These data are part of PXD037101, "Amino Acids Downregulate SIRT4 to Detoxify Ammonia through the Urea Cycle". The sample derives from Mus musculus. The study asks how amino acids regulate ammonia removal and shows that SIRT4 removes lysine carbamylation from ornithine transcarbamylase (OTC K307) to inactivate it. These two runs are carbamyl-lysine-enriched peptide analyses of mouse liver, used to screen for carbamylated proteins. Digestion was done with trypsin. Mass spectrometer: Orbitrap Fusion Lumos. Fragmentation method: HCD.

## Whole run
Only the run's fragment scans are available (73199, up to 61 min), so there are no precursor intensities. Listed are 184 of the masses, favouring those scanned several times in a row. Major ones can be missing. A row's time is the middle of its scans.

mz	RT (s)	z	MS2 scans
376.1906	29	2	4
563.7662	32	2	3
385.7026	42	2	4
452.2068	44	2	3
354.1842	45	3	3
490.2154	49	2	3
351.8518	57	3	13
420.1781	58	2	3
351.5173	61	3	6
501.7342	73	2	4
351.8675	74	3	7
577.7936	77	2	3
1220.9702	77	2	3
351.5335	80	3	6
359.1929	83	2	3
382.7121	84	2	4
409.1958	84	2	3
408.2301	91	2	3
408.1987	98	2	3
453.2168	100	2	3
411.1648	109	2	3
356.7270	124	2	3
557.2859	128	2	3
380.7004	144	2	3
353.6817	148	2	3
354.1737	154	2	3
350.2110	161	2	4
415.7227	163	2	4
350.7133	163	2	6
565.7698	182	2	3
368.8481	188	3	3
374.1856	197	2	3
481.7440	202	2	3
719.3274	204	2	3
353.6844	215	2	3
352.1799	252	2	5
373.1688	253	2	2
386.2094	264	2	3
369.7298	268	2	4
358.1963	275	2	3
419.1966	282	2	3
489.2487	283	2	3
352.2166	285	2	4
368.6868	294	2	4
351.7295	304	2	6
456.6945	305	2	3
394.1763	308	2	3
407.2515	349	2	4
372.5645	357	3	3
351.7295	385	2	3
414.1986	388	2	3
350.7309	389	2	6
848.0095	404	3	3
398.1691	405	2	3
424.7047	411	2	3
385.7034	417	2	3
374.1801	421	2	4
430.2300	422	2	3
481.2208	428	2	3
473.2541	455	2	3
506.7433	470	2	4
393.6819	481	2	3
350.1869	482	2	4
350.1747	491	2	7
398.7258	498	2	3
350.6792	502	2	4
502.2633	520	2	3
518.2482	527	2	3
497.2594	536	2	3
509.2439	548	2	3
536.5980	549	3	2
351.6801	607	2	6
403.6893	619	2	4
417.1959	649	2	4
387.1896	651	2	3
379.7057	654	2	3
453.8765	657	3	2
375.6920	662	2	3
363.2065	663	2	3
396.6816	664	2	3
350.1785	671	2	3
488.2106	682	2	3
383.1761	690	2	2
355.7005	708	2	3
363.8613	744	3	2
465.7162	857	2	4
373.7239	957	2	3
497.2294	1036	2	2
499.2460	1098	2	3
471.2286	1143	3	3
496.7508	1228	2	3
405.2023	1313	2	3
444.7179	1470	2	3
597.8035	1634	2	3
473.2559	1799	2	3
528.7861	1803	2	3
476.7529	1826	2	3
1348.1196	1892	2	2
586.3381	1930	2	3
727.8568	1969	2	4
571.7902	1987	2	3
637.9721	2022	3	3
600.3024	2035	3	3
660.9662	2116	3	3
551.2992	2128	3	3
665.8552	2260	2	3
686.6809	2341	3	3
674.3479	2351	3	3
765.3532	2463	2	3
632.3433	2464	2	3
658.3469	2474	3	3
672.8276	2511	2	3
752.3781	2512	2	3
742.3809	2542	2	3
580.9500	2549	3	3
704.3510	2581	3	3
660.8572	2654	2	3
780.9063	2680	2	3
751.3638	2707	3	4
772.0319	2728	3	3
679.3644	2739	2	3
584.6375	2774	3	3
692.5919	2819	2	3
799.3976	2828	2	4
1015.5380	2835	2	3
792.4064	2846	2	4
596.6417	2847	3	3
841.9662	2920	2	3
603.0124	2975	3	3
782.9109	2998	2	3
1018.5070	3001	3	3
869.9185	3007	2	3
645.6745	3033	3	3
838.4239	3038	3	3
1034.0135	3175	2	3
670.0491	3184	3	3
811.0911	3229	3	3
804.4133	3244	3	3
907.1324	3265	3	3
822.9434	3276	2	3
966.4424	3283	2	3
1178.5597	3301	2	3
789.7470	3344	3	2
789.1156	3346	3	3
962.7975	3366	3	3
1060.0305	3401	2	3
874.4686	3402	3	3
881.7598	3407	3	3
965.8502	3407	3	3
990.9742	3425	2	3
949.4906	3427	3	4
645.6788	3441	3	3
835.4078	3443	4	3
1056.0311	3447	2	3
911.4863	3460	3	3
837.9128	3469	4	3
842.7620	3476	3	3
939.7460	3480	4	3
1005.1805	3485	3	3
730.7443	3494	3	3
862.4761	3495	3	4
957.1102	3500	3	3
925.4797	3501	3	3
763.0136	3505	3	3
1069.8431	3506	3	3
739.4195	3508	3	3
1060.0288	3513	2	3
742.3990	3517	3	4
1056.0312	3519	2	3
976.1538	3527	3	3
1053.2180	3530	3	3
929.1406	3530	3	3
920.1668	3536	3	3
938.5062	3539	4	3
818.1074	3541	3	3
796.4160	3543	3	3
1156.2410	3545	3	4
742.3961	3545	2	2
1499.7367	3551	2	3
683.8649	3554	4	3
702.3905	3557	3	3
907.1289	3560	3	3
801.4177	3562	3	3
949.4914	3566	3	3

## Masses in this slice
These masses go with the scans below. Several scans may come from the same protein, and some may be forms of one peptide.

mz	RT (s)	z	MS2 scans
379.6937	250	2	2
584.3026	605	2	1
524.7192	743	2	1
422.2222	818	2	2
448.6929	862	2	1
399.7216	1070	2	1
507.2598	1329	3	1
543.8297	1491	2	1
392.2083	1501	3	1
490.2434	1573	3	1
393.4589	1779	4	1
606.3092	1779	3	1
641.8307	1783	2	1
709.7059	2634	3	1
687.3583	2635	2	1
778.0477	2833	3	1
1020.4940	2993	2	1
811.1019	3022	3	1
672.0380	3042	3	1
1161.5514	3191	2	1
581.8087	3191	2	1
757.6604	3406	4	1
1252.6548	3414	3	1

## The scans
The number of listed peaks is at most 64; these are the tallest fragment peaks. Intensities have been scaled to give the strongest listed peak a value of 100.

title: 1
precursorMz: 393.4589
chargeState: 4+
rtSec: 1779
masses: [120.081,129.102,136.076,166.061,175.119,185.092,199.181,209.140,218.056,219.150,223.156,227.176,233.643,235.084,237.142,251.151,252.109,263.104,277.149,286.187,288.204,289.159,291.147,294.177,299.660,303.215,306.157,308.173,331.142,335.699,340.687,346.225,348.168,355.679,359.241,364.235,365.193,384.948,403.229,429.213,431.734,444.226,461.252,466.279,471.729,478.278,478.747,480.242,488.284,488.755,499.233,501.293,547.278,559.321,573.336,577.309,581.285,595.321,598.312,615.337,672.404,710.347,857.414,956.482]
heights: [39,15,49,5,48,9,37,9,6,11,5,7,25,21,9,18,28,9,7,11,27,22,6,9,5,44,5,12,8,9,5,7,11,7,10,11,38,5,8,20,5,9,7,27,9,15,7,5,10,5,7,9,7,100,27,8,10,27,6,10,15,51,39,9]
Marked peaks: 175.119 (y1 +R), 303.215 (y2 +K), 466.279 (y3 +Y), 233.643 (y3²⁺), 595.321 (y4 +E), 710.347 (y5 +D), 355.679 (y5²⁺), 857.414 (y6 +F), 429.213 (y6²⁺), 956.482 (y7 +V), 478.747 (y7²⁺), 547.278 (y8²⁺ +H), 252.109 (b2 +NH), 365.193 (b3 +L), 478.278 (b4 +L), 615.337 (b5 +H), 308.173 (b5²⁺), 488.755 (b8²⁺ +VFD), 286.187 (y2-NH3), 577.309 (y4-H2O), 289.159 (y4-H2O²⁺), 235.084 (b2-NH3), 348.168 (b3-NH3), 461.252 (b4-NH3), 598.312 (b5-NH3), 299.660 (b5-NH3²⁺), 480.242 (b8-NH3²⁺), 199.181 (internal LL-CO), 223.156 (internal HL-CO), 227.176 (internal LL), 251.151 (internal HL), 263.104 (internal FD), 364.235 (internal HLL), 499.233 (internal HVFD), 501.293 (internal HLLH), 120.081 (imm F), 136.076 (imm Y)
Best match: NHLLHVFDEYKR (0.99)
Source protein: Annexin A4 (Anxa4, P97429)

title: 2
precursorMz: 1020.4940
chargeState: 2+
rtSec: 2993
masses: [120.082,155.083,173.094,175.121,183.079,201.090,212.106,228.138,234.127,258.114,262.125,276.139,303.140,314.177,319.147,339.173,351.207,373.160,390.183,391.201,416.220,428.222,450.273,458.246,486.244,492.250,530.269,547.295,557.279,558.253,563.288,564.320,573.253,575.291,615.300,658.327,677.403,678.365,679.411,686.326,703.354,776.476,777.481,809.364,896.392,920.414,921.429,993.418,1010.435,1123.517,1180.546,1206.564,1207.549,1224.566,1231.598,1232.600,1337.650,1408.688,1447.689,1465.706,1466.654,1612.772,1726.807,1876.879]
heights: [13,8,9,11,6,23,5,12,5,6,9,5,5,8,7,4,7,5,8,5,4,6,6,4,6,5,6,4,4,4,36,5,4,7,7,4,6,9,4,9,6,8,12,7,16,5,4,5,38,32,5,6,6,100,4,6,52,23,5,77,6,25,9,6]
Marked peaks: 175.121 (y1 +R), 391.201 (y3 +SE), 492.250 (y4 +T), 563.288 (y5 +A), 809.364 (y7 +MD), 896.392 (y8 +S), 1010.435 (y9 +N), 1123.517 (y10 +L), 1224.566 (y11 +T), 1337.650 (y12 +I), 1408.688 (y13 +A), 1465.706 (y14 +G), 1612.772 (y15 +F), 1726.807 (y16 +N), 201.090 (b2 +AE), 314.177 (b3 +L), 428.222 (b4 +N), 575.291 (b5 +F), 703.354 (b7 +GA), 993.418 (y9-NH3), 1206.564 (y11-H2O), 1207.549 (y11-NH3), 1447.689 (y14-H2O), 183.079 (b2-H2O), 557.279 (b5-H2O), 558.253 (b5-NH3), 686.326 (b7-NH3), 173.094 (a2), 547.295 (a5), 228.138 (internal LN), 234.127 (internal NF-CO), 262.125 (internal NF), 276.139 (internal FGA), 319.147 (internal NFG), 390.183 (internal NFGA), 416.220 (internal TLNS), 120.082 (imm F)
Best match: AELNFGAITLNSMDATSER (0.99)
Source protein: Argininosuccinate lyase (Asl, Q91YI0)

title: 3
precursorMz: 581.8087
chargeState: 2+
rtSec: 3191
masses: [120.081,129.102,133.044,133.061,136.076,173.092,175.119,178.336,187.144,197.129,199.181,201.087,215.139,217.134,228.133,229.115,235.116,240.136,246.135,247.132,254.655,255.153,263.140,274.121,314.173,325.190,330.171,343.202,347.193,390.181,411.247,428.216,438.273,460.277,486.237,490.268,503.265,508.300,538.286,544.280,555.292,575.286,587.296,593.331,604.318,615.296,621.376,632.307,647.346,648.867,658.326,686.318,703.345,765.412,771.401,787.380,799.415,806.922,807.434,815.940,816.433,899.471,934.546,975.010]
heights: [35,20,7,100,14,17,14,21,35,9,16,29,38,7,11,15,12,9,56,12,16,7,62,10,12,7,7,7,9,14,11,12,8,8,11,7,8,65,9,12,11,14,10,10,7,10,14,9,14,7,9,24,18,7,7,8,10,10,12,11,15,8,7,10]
Relative to scan 2, this peptide measures about 877.37 Da lighter. Shared peaks include that scan's b2, b3, b4, b5 and b7. Moved by the same mass: scan 2's y9 to 133.061 (y1 here), y11 to 347.193 (y3 here), y12 to 460.277 (y4 here).
Marked peaks: 133.061 (y1 +N), 347.193 (y3 +TL), 460.277 (y4 +I), 201.087 (b2 +AE), 314.173 (b3 +L), 428.216 (b4 +N), 575.286 (b5 +F), 632.307 (b6 +G), 703.345 (b7 +A), 816.433 (b8 +I), 229.115 (y2-NH3), 330.171 (y3-NH3), 686.318 (b7-NH3), 899.471 (b9-H2O), 173.092 (a2), 390.181 (internal NFGA), 120.081 (imm F)
Best match: AELNFGAITLN (0.99)
Source protein: Argininosuccinate lyase (Asl, Q91YI0)

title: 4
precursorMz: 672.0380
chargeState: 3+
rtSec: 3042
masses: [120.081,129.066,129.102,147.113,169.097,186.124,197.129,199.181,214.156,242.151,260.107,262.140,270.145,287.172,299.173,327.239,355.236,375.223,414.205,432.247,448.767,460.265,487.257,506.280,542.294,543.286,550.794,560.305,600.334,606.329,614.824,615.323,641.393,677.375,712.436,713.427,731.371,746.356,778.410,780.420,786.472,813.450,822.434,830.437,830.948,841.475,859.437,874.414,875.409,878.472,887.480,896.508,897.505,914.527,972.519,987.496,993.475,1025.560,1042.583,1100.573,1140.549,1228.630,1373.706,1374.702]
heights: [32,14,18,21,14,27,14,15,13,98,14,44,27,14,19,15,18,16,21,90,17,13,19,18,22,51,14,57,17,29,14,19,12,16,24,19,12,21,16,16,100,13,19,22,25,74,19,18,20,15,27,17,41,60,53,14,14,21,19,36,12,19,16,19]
Marked peaks: 147.113 (y1 +K), 262.140 (y2 +D), 375.223 (y3 +L), 432.247 (y4 +G), 560.305 (y5 +Q), 786.472 (y7 +IL), 914.527 (y8 +Q), 1042.583 (y9 +Q), 1373.706 (y12 +AEM), 830.437 (y14²⁺ +TK(cam)), 129.066 (b2 +AG), 242.151 (b3 +L), 355.236 (b4 +L), 641.393 (b6 +TK(cam)), 712.436 (b7 +A), 841.475 (b8 +E), 972.519 (b9 +M), 1100.573 (b10 +Q), 550.794 (b10²⁺), 1228.630 (b11 +Q), 614.824 (b11²⁺), 129.102 (y1-H2O), 542.294 (y5-H2O), 543.286 (y5-NH3), 896.508 (y8-H2O), 897.505 (y8-NH3), 448.767 (y8-H2O²⁺), 1025.560 (y9-NH3), 878.472 (y15-NH3²⁺), 214.156 (a3), 327.239 (a4), 260.107 (internal MQ), 287.172 (internal TK(cam)), 299.173 (internal LQG), 615.323 (b11²⁺ iso1), 1374.702 (y12 iso1)
Best match: AGLLTK(cam)AEMQQILQGLDK (0.75)
Source protein: Argininosuccinate lyase (Asl, Q91YI0), if the peptide is right

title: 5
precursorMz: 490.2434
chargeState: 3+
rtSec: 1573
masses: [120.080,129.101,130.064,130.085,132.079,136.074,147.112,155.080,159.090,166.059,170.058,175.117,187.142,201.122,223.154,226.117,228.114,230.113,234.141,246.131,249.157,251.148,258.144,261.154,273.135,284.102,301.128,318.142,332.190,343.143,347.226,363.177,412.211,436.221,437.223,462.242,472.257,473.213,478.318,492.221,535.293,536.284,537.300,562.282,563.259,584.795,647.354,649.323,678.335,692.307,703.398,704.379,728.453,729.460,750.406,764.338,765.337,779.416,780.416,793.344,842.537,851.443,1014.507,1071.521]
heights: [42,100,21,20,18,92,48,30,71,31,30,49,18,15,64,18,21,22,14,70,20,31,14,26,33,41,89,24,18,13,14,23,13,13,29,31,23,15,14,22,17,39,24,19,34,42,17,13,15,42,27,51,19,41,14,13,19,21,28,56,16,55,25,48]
Marked peaks: 175.117 (y1 +R), 363.177 (y3 +GM), 462.242 (y4 +V), 647.354 (y5 +K(cam)), 704.379 (y6 +G), 851.443 (y7 +F), 1014.507 (y8 +Y), 1071.521 (y9 +G), 584.795 (y10²⁺ +P), 301.128 (b2 +YH), 765.337 (b6), 273.135 (a2), 318.142 (internal PGY), 120.080 (imm F), 136.074 (imm Y)
Best match: YHPGYFGK(cam)VGMR (0.90)
Source protein: Large ribosomal subunit protein uL15 (Rpl27a, P14115)

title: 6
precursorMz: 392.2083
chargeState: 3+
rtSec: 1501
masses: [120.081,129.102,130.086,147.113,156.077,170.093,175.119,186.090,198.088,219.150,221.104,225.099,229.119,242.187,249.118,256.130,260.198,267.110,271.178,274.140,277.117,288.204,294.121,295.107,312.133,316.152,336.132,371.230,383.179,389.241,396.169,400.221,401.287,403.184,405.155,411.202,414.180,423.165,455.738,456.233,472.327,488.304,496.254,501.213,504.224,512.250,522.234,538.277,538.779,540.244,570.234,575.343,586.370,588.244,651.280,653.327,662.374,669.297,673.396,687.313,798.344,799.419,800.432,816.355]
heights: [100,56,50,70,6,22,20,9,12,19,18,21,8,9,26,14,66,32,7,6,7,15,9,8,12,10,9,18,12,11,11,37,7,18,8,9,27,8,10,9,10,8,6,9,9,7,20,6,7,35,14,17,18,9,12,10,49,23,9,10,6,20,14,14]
Marked peaks: 147.113 (y1 +K), 260.198 (y2 +L), 389.241 (y3 +E), 575.343 (y5 +SV), 662.374 (y6 +S), 400.221 (y7²⁺ +H), 538.277 (y9²⁺ +FE), 687.313 (b6), 129.102 (y1-H2O), 130.086 (y1-NH3), 242.187 (y2-H2O), 371.230 (y3-H2O), 455.738 (y8-H2O²⁺), 456.233 (y8-NH3²⁺), 669.297 (b6-H2O), 219.150 (a2), 225.099 (internal HS), 229.119 (internal VE), 256.130 (internal SSV-H2O), 267.110 (internal EH), 274.140 (internal SSV), 277.117 (internal FE), 294.121 (internal HSS-H2O), 312.133 (internal HSS), 316.152 (internal SVE), 396.169 (internal FEH-H2O), 403.184 (internal SSVE), 411.202 (internal HSSV), 414.180 (internal FEH), 501.213 (internal FEHS), 120.081 (imm F), 538.779 (y9²⁺ iso1)
Best match: VFEHSSVELK (0.99)
Source protein: S-formylglutathione hydrolase (Esd, Q9R0P3)

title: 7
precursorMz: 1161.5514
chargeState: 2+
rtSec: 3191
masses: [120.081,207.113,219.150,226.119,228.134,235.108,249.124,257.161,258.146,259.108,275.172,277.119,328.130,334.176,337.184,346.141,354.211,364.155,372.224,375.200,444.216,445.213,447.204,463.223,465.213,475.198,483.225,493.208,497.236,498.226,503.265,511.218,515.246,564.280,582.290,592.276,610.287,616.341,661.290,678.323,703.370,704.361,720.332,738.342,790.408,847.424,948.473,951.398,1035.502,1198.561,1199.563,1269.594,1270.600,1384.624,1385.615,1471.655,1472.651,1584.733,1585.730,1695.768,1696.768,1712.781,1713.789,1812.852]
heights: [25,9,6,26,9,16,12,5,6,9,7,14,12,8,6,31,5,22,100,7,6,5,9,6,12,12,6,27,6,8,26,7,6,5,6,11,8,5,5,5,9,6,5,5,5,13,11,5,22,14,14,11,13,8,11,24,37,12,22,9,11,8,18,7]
Marked peaks: 275.172 (y2 +QK), 372.224 (y3 +P), 503.265 (y4 +M), 616.341 (y5 +L), 703.370 (y6 +S), 790.408 (y7 +S), 847.424 (y8 +G), 948.473 (y9 +T), 1035.502 (y10 +S), 1198.561 (y11 +Y), 1269.594 (y12 +A), 1384.624 (y13 +D), 1471.655 (y14 +S), 1584.733 (y15 +L), 1712.781 (y16 +Q), 277.119 (b2 +EF), 364.155 (b3 +S), 511.218 (b4 +F), 610.287 (b5 +V), 738.342 (b6 +Q), 258.146 (y2-NH3), 354.211 (y3-H2O), 1695.768 (y16-NH3), 259.108 (b2-H2O), 346.141 (b3-H2O), 493.208 (b4-H2O), 592.276 (b5-H2O), 720.332 (b6-H2O), 249.124 (a2), 582.290 (a5), 226.119 (internal PQ), 228.134 (internal VQ), 375.200 (internal FVQ), 120.081 (imm F), 1199.563 (y11 iso1), 1270.600 (y12 iso1), 1472.651 (y14 iso1), 1585.730 (y15 iso1), 1696.768 (y16-NH3 iso1)
Best match: EFSFVQLSDAYSTGSSLMPQK (0.99)
Source protein: Argininosuccinate lyase (Asl, Q91YI0)

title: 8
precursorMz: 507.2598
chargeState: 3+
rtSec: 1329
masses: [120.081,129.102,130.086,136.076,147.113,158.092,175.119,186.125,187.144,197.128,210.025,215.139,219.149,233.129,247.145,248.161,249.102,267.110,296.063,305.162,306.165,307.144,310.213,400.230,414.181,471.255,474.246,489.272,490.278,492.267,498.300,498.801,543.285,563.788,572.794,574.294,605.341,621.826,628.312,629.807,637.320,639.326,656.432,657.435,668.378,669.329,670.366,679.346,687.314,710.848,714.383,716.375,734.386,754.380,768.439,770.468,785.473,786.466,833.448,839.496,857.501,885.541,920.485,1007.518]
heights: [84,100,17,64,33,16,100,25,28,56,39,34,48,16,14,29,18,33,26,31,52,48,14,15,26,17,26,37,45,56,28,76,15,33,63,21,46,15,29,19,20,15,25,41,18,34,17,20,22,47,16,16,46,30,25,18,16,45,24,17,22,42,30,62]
Against scan 6, this peptide measures about 345.15 Da heavier. The peaks in common include that scan's b6 and y1. Shifted by that mass, divided by the ion's charge: that scan's y2 to 605.341 (y4 here), y3 to 734.386 (y5 here), y5 to 920.485 (y7 here), y6 to 1007.518 (y8 here), y7²⁺ to 572.794 (y9²⁺ here).
Marked peaks: 147.113 (y1 +K), 307.144 (y2 +C(cam)), 492.267 (y3 +K(cam)), 605.341 (y4 +L), 734.386 (y5 +E), 833.448 (y6 +V), 920.485 (y7 +S), 1007.518 (y8 +S), 572.794 (y9²⁺ +H), 637.320 (y10²⁺ +E), 710.848 (y11²⁺ +F), 247.145 (b2 +VF), 687.314 (b6), 129.102 (y1-H2O), 130.086 (y1-NH3), 474.246 (y3-H2O), 716.375 (y5-H2O), 563.788 (y9-H2O²⁺), 628.312 (y10-H2O²⁺), 219.149 (a2), 120.081 (imm F)
Best match: VFEHSSVELK(cam)C(cam)K (0.90)
Source protein: S-formylglutathione hydrolase (Esd, Q9R0P3)

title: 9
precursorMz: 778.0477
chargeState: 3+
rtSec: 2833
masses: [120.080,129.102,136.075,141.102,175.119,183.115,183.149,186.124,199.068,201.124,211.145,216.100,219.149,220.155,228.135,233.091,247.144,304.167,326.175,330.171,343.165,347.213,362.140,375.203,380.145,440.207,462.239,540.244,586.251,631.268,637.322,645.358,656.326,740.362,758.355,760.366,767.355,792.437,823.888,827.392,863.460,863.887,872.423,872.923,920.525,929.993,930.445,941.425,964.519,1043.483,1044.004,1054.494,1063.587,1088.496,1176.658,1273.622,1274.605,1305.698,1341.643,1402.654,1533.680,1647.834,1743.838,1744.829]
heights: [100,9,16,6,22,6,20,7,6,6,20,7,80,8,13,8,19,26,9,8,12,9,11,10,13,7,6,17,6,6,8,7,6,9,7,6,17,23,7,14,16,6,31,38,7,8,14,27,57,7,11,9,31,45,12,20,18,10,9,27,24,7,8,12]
Marked peaks: 175.119 (y1 +R), 540.244 (y4 +SYD), 740.362 (y6 +SI), 827.392 (y7 +S), 941.425 (y8 +N), 1088.496 (y9 +F), 1273.622 (y10 +K(cam)), 637.322 (y10²⁺), 1402.654 (y11 +E), 1533.680 (y12 +M), 767.355 (y12²⁺), 823.888 (y13²⁺ +I), 1743.838 (y14 +P), 872.423 (y14²⁺), 1043.483 (y18²⁺), 247.144 (b2 +FV), 304.167 (b3 +G), 375.203 (b4 +A), 758.355 (y12-H2O²⁺), 219.149 (a2), 183.149 (internal PI-CO), 201.124 (internal SI), 211.145 (internal PI), 228.135 (internal VGA), 462.239 (internal EK(cam)F), 120.080 (imm F), 136.075 (imm Y), 220.155 (a2 iso1), 872.923 (y14²⁺ iso1), 1744.829 (y14 iso1)
Best match: FVGAVDPIMEK(cam)FNSSISYDR (0.90)
Source protein: Argininosuccinate lyase (Asl, Q91YI0)

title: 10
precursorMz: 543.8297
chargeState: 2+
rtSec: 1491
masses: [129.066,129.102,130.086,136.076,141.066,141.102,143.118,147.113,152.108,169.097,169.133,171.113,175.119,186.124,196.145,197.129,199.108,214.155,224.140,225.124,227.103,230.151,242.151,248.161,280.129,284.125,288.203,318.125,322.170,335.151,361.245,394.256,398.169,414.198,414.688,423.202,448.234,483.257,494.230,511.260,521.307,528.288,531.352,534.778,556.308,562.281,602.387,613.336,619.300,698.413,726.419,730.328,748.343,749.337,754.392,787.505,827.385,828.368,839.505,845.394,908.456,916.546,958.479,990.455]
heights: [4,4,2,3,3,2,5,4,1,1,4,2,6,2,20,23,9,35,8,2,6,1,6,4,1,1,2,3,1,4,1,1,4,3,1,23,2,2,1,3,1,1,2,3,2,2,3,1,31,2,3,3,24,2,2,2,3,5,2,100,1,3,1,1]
Marked peaks: 147.113 (y1 +K), 248.161 (y2 +T), 361.245 (y3 +L), 531.352 (y5 +GL), 602.387 (y6 +A), 787.505 (y7 +K(cam)), 394.256 (y7²⁺), 916.546 (y8 +E), 171.113 (b2 +GL), 556.308 (b5 +EK(cam)A), 613.336 (b6 +G), 726.419 (b7 +L), 839.505 (b8 +L), 129.102 (y1-H2O), 130.086 (y1-NH3), 230.151 (y2-H2O), 143.118 (a2)
Best match: GLEK(cam)AGLLTK (0.40)
Source protein: Argininosuccinate lyase (Asl, Q91YI0), if the peptide is right

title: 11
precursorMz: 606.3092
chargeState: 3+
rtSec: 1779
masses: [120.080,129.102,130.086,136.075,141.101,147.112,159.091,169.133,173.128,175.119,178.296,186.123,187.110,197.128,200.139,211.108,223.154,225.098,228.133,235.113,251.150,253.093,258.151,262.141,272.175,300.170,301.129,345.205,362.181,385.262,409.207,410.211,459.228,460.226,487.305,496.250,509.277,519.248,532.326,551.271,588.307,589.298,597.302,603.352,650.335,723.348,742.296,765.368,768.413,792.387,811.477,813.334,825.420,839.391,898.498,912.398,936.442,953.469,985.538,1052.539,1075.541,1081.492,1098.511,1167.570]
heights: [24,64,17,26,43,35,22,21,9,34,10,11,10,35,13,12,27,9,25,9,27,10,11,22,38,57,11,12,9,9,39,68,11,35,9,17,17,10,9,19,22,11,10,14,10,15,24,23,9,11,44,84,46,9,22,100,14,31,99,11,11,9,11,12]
Marked peaks: 175.119 (y1 +R), 496.250 (y4 +AYS), 768.413 (y6 +SK(cam)), 825.420 (y7 +G), 953.469 (y8 +Q), 1052.539 (y9 +V), 1167.570 (y10 +D), 251.150 (b2 +HL), 551.271 (b4 +WN), 650.335 (b5 +V), 765.368 (b6 +D), 936.442 (y8-NH3), 223.154 (a2), 136.075 (imm Y), 159.091 (imm W)
Best match: HLWNVDVQGSK(cam)AYSR (0.70)
Source protein: Argininosuccinate lyase (Asl, Q91YI0), if the peptide is right

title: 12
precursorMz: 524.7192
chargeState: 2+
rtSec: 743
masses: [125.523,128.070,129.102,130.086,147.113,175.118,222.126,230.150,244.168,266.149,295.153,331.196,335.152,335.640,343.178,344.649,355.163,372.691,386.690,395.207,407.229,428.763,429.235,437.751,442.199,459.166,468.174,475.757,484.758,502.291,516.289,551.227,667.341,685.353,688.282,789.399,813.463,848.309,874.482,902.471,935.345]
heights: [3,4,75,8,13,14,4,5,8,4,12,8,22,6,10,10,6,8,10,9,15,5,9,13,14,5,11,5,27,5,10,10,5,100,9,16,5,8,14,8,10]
Marked peaks: 175.118 (y1 +R), 335.152 (y2 +C(cam)), 551.227 (y4 +TD), 688.282 (y5 +H), 344.649 (y5²⁺), 848.309 (y6 +C(cam)), 935.345 (y7 +S), 468.174 (y7²⁺), 335.640 (y5-H2O²⁺), 459.166 (y7-H2O²⁺)
Best match: ISC(cam)HTDC(cam)R (0.99)
Source protein: Protein eva-1 homolog A (Eva1a, Q91WM6)

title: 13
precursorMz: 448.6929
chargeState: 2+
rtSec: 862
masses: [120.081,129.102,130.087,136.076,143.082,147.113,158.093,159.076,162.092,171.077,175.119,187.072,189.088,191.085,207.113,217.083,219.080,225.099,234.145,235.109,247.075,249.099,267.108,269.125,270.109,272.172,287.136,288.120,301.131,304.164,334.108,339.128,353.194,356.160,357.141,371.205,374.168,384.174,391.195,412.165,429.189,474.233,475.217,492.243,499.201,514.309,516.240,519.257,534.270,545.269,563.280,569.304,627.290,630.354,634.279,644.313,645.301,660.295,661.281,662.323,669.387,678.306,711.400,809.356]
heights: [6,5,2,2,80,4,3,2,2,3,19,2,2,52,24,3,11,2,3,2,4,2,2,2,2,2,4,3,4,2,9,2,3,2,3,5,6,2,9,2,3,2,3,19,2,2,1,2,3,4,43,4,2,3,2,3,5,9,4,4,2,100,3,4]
Compared with scan 2, the neutral mass is about 1143.60 Da lighter. The peaks in common include that scan's y1, y3, y4, y5 and y7.
Marked peaks: 175.119 (y1 +R), 304.164 (y2 +E), 391.195 (y3 +S), 492.243 (y4 +T), 563.280 (y5 +A), 678.306 (y6 +D), 809.356 (y7 +M), 219.080 (b2 +SM), 334.108 (b3 +D), 158.093 (y1-NH3), 287.136 (y2-NH3), 374.168 (y3-NH3), 474.233 (y4-H2O), 475.217 (y4-NH3), 545.269 (y5-H2O), 660.295 (y6-H2O), 661.281 (y6-NH3), 191.085 (a2), 159.076 (internal DA-CO), 171.077 (internal TS-H2O), 187.072 (internal DA), 189.088 (internal TS), 217.083 (internal SE), 247.075 (internal MD), 270.109 (internal DAT-H2O), 288.120 (internal DAT)
Best match: SMDATSER (0.99)
Source protein: Argininosuccinate lyase (Asl, Q91YI0)

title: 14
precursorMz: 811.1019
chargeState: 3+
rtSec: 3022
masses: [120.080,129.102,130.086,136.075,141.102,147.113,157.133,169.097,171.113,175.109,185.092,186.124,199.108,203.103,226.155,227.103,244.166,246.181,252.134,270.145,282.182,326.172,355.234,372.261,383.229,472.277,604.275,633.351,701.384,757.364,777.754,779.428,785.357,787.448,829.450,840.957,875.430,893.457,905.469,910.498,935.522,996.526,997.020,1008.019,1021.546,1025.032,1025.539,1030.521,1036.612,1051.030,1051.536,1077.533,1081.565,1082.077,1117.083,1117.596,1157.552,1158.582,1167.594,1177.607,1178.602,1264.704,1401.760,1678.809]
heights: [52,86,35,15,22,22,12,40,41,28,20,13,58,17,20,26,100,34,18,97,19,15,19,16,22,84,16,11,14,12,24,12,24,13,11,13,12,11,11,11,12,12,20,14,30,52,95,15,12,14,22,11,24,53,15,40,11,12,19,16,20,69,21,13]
Marked peaks: 147.113 (y1 +K), 244.166 (y2 +P), 372.261 (y3 +K), 1036.612 (y9), 1264.704 (y11 +PM), 1401.760 (y12 +H), 701.384 (y12²⁺), 779.428 (y14²⁺ +GV), 910.498 (y16²⁺ +YV), 996.526 (y18²⁺ +GD), 1025.032 (y19²⁺ +G), 1081.565 (y20²⁺ +L), 1117.083 (y21²⁺ +A), 199.108 (b2 +TP), 270.145 (b3 +A), 383.229 (b4 +L), 1030.521 (b11), 1167.594 (b12 +H), 129.102 (y1-H2O), 130.086 (y1-NH3), 226.155 (y2-H2O), 355.234 (y3-NH3), 252.134 (b3-H2O), 757.364 (b8-H2O), 171.113 (a2), 141.102 (internal PA-CO), 169.097 (internal PA), 282.182 (internal PAL), 120.080 (imm F), 136.075 (imm Y), 997.020 (y18²⁺ iso1), 1025.539 (y19²⁺ iso1)
Best match: TPALGGDYVGVHPMGLFFSLKPK (0.99)
Source protein: Acyl-coenzyme A amino acid N-acyltransferase 1 (Acnat1, A2AKK5) (or a close relative)

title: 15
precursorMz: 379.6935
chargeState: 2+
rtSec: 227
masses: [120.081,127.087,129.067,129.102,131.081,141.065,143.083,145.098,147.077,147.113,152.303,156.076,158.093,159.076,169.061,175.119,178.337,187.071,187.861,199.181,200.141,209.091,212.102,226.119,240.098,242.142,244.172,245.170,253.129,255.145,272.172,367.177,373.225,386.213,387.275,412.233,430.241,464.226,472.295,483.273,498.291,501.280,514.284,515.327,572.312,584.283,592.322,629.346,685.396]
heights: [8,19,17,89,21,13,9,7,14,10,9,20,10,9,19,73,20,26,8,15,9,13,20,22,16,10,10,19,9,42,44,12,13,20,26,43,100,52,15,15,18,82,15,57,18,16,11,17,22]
Marked peaks: 175.119 (y1 +R), 272.172 (y2 +P), 373.225 (y3 +T), 430.241 (y4 +G), 501.280 (y5 +A), 572.312 (y6 +A), 629.346 (y7 +G), 187.071 (b2 +EG), 158.093 (y1-NH3), 255.145 (y2-NH3), 412.233 (y4-H2O), 483.273 (y5-H2O), 242.142 (y5-H2O²⁺), 169.061 (b2-H2O), 240.098 (b3-H2O), 159.076 (a2), 129.067 (internal GA), 143.083 (internal AA)
Best match: EGAAGTPR (0.99)
Source protein: Adaptin ear-binding coat-associated protein 2 (Necap2, Q9D1J1)

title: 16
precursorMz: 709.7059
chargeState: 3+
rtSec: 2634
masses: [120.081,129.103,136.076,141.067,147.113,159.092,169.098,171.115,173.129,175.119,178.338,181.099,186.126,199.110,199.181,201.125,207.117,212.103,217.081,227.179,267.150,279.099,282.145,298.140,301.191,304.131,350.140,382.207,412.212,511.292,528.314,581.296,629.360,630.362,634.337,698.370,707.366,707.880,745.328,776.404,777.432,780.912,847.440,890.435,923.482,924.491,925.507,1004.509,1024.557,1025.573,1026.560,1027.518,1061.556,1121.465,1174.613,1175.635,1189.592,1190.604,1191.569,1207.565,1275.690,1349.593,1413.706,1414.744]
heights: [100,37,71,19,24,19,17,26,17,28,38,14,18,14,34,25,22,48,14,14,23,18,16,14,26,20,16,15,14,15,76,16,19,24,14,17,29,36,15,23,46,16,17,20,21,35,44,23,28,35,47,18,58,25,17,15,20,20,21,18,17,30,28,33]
Marked peaks: nothing assigned
Best match: no confident match

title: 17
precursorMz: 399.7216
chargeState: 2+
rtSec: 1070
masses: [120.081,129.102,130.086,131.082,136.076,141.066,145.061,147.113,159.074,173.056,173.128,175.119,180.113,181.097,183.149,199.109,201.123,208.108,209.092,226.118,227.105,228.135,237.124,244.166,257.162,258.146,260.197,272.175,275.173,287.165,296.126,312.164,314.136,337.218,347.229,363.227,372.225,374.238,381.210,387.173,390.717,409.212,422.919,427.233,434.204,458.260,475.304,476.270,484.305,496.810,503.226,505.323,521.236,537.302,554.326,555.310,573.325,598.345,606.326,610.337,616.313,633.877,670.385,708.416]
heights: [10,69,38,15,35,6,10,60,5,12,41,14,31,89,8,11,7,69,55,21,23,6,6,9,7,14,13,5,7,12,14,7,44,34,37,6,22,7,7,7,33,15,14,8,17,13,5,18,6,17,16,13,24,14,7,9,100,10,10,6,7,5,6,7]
Marked peaks: 147.113 (y1 +K), 260.197 (y2 +L), 347.229 (y3 +S), 476.270 (y4 +E), 573.325 (y5 +P), 287.165 (y5²⁺), 226.118 (b2 +QP), 129.102 (y1-H2O), 130.086 (y1-NH3), 458.260 (y4-H2O), 555.310 (y5-H2O), 208.108 (b2-H2O), 209.092 (b2-NH3), 434.204 (b4-H2O), 521.236 (b5-H2O), 390.717 (precursor-H2O²⁺), 173.128 (internal SL-CO), 199.109 (internal PE-CO), 201.123 (internal SL), 227.105 (internal PE), 296.126 (internal PES-H2O), 314.136 (internal PES)
Best match: QPPESLK (0.99)
Source protein: NADH dehydrogenase [ubiquinone] iron-sulfur protein 3, mitochondrial (Ndufs3, Q9DCT2)

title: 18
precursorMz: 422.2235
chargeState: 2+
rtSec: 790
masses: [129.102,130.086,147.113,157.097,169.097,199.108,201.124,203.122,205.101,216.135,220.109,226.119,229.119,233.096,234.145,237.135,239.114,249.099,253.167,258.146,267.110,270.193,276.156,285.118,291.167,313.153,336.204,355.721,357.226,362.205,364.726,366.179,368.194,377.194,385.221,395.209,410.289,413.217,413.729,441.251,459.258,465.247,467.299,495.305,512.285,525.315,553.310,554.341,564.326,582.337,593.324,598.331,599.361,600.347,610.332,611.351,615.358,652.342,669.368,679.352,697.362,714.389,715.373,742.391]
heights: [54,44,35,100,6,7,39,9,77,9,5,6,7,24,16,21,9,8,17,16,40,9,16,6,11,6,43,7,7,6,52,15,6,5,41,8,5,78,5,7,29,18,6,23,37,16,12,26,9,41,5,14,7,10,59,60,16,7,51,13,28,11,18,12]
Marked peaks: 147.113 (y1 +K), 276.156 (y2 +E), 413.217 (y3 +H), 512.285 (y4 +V), 611.351 (y5 +V), 742.391 (y6 +M), 233.096 (b2 +TM), 129.102 (y1-H2O), 130.086 (y1-NH3), 258.146 (y2-H2O), 395.209 (y3-H2O), 205.101 (a2), 336.204 (internal VVH), 366.179 (internal VHE), 465.247 (internal VVHE)
Best match: TMVVHEK (0.99)
Source protein: Superoxide dismutase [Cu-Zn] (Sod1, P08228)
Probably co-isolated: DLRPAGSK, 2+, precursor 422.24. Ions: 229.119 (b2), 234.145 (y2), 291.167 (y3), 362.205 (y4), 385.221 (b3), 459.258 (y5), 553.310 (b5), 610.332 (b6), 615.358 (y6), 697.362 (b7)

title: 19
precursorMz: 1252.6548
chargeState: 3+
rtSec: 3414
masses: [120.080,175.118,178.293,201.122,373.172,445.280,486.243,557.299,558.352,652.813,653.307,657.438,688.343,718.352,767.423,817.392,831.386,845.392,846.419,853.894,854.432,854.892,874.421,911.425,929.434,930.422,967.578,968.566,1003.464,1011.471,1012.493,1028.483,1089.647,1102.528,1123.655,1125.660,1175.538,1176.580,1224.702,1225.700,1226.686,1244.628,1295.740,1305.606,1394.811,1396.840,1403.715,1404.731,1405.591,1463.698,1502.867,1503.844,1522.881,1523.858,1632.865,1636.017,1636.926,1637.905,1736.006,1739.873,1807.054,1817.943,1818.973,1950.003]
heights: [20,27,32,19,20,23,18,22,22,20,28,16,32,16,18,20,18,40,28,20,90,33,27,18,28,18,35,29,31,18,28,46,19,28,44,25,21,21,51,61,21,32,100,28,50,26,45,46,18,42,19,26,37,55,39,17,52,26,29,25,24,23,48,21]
Marked peaks: 175.118 (y1 +R), 967.578 (y8), 1123.655 (y10 +GV), 1224.702 (y11 +T), 1295.740 (y12 +A), 1394.811 (y13 +V), 1522.881 (y14 +Q), 1226.686 (y23²⁺), 929.434 (b8), 1028.483 (b9 +V), 1175.538 (b10 +F), 652.813 (b11²⁺ +E), 853.894 (b15²⁺), 1011.471 (b18²⁺ +MIA), 911.425 (b8-H2O), 845.392 (b15-NH3²⁺), 201.122 (a2), 373.172 (internal EDK), 120.080 (imm F), 1225.700 (y11 iso1)
Best match: DLQEDKEAVFEVSDTMIAVLQVATGVISTLQIHR (0.90)
Source protein: Argininosuccinate lyase (Asl, Q91YI0)

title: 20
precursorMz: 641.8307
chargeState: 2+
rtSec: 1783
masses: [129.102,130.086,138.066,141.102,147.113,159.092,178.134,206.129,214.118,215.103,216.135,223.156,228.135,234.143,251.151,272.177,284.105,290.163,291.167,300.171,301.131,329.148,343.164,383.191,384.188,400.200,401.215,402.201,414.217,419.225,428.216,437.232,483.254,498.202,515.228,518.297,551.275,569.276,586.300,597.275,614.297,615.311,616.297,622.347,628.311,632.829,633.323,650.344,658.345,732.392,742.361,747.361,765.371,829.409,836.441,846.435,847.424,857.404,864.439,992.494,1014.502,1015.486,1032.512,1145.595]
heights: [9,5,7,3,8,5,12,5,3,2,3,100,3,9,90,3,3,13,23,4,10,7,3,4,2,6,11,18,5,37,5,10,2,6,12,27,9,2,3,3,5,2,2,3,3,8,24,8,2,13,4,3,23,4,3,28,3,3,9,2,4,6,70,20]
Marked peaks: 147.113 (y1 +K), 234.143 (y2 +S), 291.167 (y3 +G), 419.225 (y4 +Q), 518.297 (y5 +V), 633.323 (y6 +D), 732.392 (y7 +V), 846.435 (y8 +N), 1032.512 (y9 +W), 1145.595 (y10 +L), 251.151 (b2 +HL), 437.232 (b3 +W), 551.275 (b4 +N), 650.344 (b5 +V), 765.371 (b6 +D), 383.191 (b6²⁺), 864.439 (b7 +V), 992.494 (b8 +Q), 129.102 (y1-H2O), 130.086 (y1-NH3), 216.135 (y2-H2O), 401.215 (y4-H2O), 402.201 (y4-NH3), 615.311 (y6-H2O), 616.297 (y6-NH3), 829.409 (y8-NH3), 1014.502 (y9-H2O), 1015.486 (y9-NH3), 747.361 (b6-H2O), 847.424 (b7-NH3), 223.156 (a2), 622.347 (a5), 836.441 (a7), 632.829 (precursor-H2O²⁺), 214.118 (internal NV), 215.103 (internal VD), 228.135 (internal VQ), 272.177 (internal LW-CO), 300.171 (internal LW), 301.131 (internal WN), 329.148 (internal NVD), 343.164 (internal DVQ), 400.200 (internal WNV), 414.217 (internal LWN), 428.216 (internal NVDV), 515.228 (internal WNVD), 159.092 (imm W)
Best match: HLWNVDVQGSK (0.99)
Source protein: Argininosuccinate lyase (Asl, Q91YI0)

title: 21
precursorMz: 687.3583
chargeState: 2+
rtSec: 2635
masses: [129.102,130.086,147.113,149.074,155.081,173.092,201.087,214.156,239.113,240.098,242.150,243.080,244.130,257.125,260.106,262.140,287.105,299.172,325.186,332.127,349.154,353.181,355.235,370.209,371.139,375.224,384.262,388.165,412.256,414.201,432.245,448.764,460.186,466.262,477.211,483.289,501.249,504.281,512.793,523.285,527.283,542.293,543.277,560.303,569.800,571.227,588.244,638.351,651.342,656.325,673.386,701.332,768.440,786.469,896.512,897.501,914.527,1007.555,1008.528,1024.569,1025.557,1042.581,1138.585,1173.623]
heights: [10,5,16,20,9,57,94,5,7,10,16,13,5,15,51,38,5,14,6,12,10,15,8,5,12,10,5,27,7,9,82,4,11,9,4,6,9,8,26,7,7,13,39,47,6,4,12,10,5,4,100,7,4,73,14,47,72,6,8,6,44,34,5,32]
Marked peaks: 147.113 (y1 +K), 262.140 (y2 +D), 375.224 (y3 +L), 432.245 (y4 +G), 560.303 (y5 +Q), 673.386 (y6 +L), 786.469 (y7 +I), 914.527 (y8 +Q), 1042.581 (y9 +Q), 1173.623 (y10 +M), 201.087 (b2 +AE), 332.127 (b3 +M), 460.186 (b4 +Q), 588.244 (b5 +Q), 701.332 (b6 +I), 129.102 (y1-H2O), 130.086 (y1-NH3), 244.130 (y2-H2O), 542.293 (y5-H2O), 543.277 (y5-NH3), 896.512 (y8-H2O), 897.501 (y8-NH3), 448.764 (y8-H2O²⁺), 1024.569 (y9-H2O), 1025.557 (y9-NH3), 512.793 (y9-H2O²⁺), 173.092 (a2), 214.156 (internal QI-CO), 242.150 (internal QI), 257.125 (internal QQ), 260.106 (internal MQ), 299.172 (internal LQG), 355.235 (internal QIL), 370.209 (internal QQI), 388.165 (internal MQQ), 412.256 (internal ILQG), 414.201 (internal QGLD), 483.289 (internal QQIL), 501.249 (internal MQQI)
Best match: AEMQQILQGLDK (0.99)
Source protein: Argininosuccinate lyase (Asl, Q91YI0)

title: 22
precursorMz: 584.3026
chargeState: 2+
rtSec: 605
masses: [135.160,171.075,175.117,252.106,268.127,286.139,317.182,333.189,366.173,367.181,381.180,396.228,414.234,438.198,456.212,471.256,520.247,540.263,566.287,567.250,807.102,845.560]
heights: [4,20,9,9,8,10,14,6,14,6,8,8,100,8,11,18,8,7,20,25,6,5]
Marked peaks: nothing assigned
Best match: unassigned

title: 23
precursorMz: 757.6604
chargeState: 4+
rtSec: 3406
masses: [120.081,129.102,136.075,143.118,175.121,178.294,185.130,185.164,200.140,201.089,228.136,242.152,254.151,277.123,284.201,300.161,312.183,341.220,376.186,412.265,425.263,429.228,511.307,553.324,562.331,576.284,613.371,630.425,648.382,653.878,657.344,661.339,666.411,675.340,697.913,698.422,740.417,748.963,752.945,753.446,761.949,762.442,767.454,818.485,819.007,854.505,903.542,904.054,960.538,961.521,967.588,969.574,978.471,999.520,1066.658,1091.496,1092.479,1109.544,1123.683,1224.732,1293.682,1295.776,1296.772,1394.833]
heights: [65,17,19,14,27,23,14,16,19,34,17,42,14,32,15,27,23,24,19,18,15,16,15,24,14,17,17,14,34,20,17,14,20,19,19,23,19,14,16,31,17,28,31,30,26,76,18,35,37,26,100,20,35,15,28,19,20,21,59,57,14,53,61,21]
Compared with scan 19, the neutral mass is about 728.33 Da lighter. The peaks in common include that scan's y1, y8 and y13. Moved by the same mass: scan 19's b9 to 300.161 (b3 here).
Marked peaks: 175.121 (y1 +R), 312.183 (y2 +H), 425.263 (y3 +I), 553.324 (y4 +Q), 666.411 (y5 +L), 767.454 (y6 +T), 854.505 (y7 +S), 967.588 (y8 +I), 1066.658 (y9 +V), 1123.683 (y10 +G), 562.331 (y10²⁺), 1224.732 (y11 +T), 1295.776 (y12 +A), 648.382 (y12²⁺), 1394.833 (y13 +V), 697.913 (y13²⁺), 761.949 (y14²⁺ +Q), 818.485 (y15²⁺ +L), 903.542 (y17²⁺ +AV), 201.089 (b2 +EA), 300.161 (b3 +V), 675.340 (b6 +FEV), 752.945 (y14-H2O²⁺), 753.446 (y14-NH3²⁺), 1091.496 (b10-H2O), 284.201 (internal IAV), 341.220 (internal VLQ), 120.081 (imm F), 1296.772 (y12 iso1)
Best match: EAVFEVSDTMIAVLQVATGVISTLQIHR (0.99)
Source protein: Argininosuccinate lyase (Asl, Q91YI0)

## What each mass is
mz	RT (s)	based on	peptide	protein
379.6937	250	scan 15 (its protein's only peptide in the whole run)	EGAAGTPR	Necap2 (rests on one peptide)
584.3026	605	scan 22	no label	-
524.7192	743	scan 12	ISC(cam)HTDC(cam)R	Eva1a
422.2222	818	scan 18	TMVVHEK	Sod1
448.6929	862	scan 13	SMDATSER	Asl
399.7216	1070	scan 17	QPPESLK	Ndufs3
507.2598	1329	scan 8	VFEHSSVELK(cam)C(cam)K	Esd
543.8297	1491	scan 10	GLEK(cam)AGLLTK (only a guess)	Asl, if the peptide is right
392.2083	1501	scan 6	VFEHSSVELK	Esd
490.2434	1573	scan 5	YHPGYFGK(cam)VGMR	Rpl27a
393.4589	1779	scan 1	NHLLHVFDEYKR	Anxa4
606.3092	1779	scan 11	HLWNVDVQGSK(cam)AYSR (uncertain)	Asl, if the peptide is right
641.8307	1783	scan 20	HLWNVDVQGSK	Asl
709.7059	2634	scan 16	no label	-
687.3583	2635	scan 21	AEMQQILQGLDK	Asl
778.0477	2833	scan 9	FVGAVDPIMEK(cam)FNSSISYDR	Asl
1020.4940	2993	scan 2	AELNFGAITLNSMDATSER	Asl
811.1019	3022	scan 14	TPALGGDYVGVHPMGLFFSLKPK	Acnat1 (or a close relative)
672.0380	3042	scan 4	AGLLTK(cam)AEMQQILQGLDK (uncertain)	Asl, if the peptide is right
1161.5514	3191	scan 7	EFSFVQLSDAYSTGSSLMPQK	Asl
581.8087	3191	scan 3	AELNFGAITLN	Asl
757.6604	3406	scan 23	EAVFEVSDTMIAVLQVATGVISTLQIHR	Asl
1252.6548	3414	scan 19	DLQEDKEAVFEVSDTMIAVLQVATGVISTLQIHR	Asl

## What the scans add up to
- Scans 2, 3, 7, 9, 13, 19, 20, 21 and 23: 9 peptides of Argininosuccinate lyase (Asl, Q91YI0). These scans cover residues 13-43, 58-69, 218-236, 267-287 and 324-357 of its 464 residues. Scans 4, 10 and 11 may belong here too.
- Scans 6 and 8: 2 peptides of S-formylglutathione hydrolase (Esd, Q9R0P3). These scans cover residues 18-29 of its 282 residues.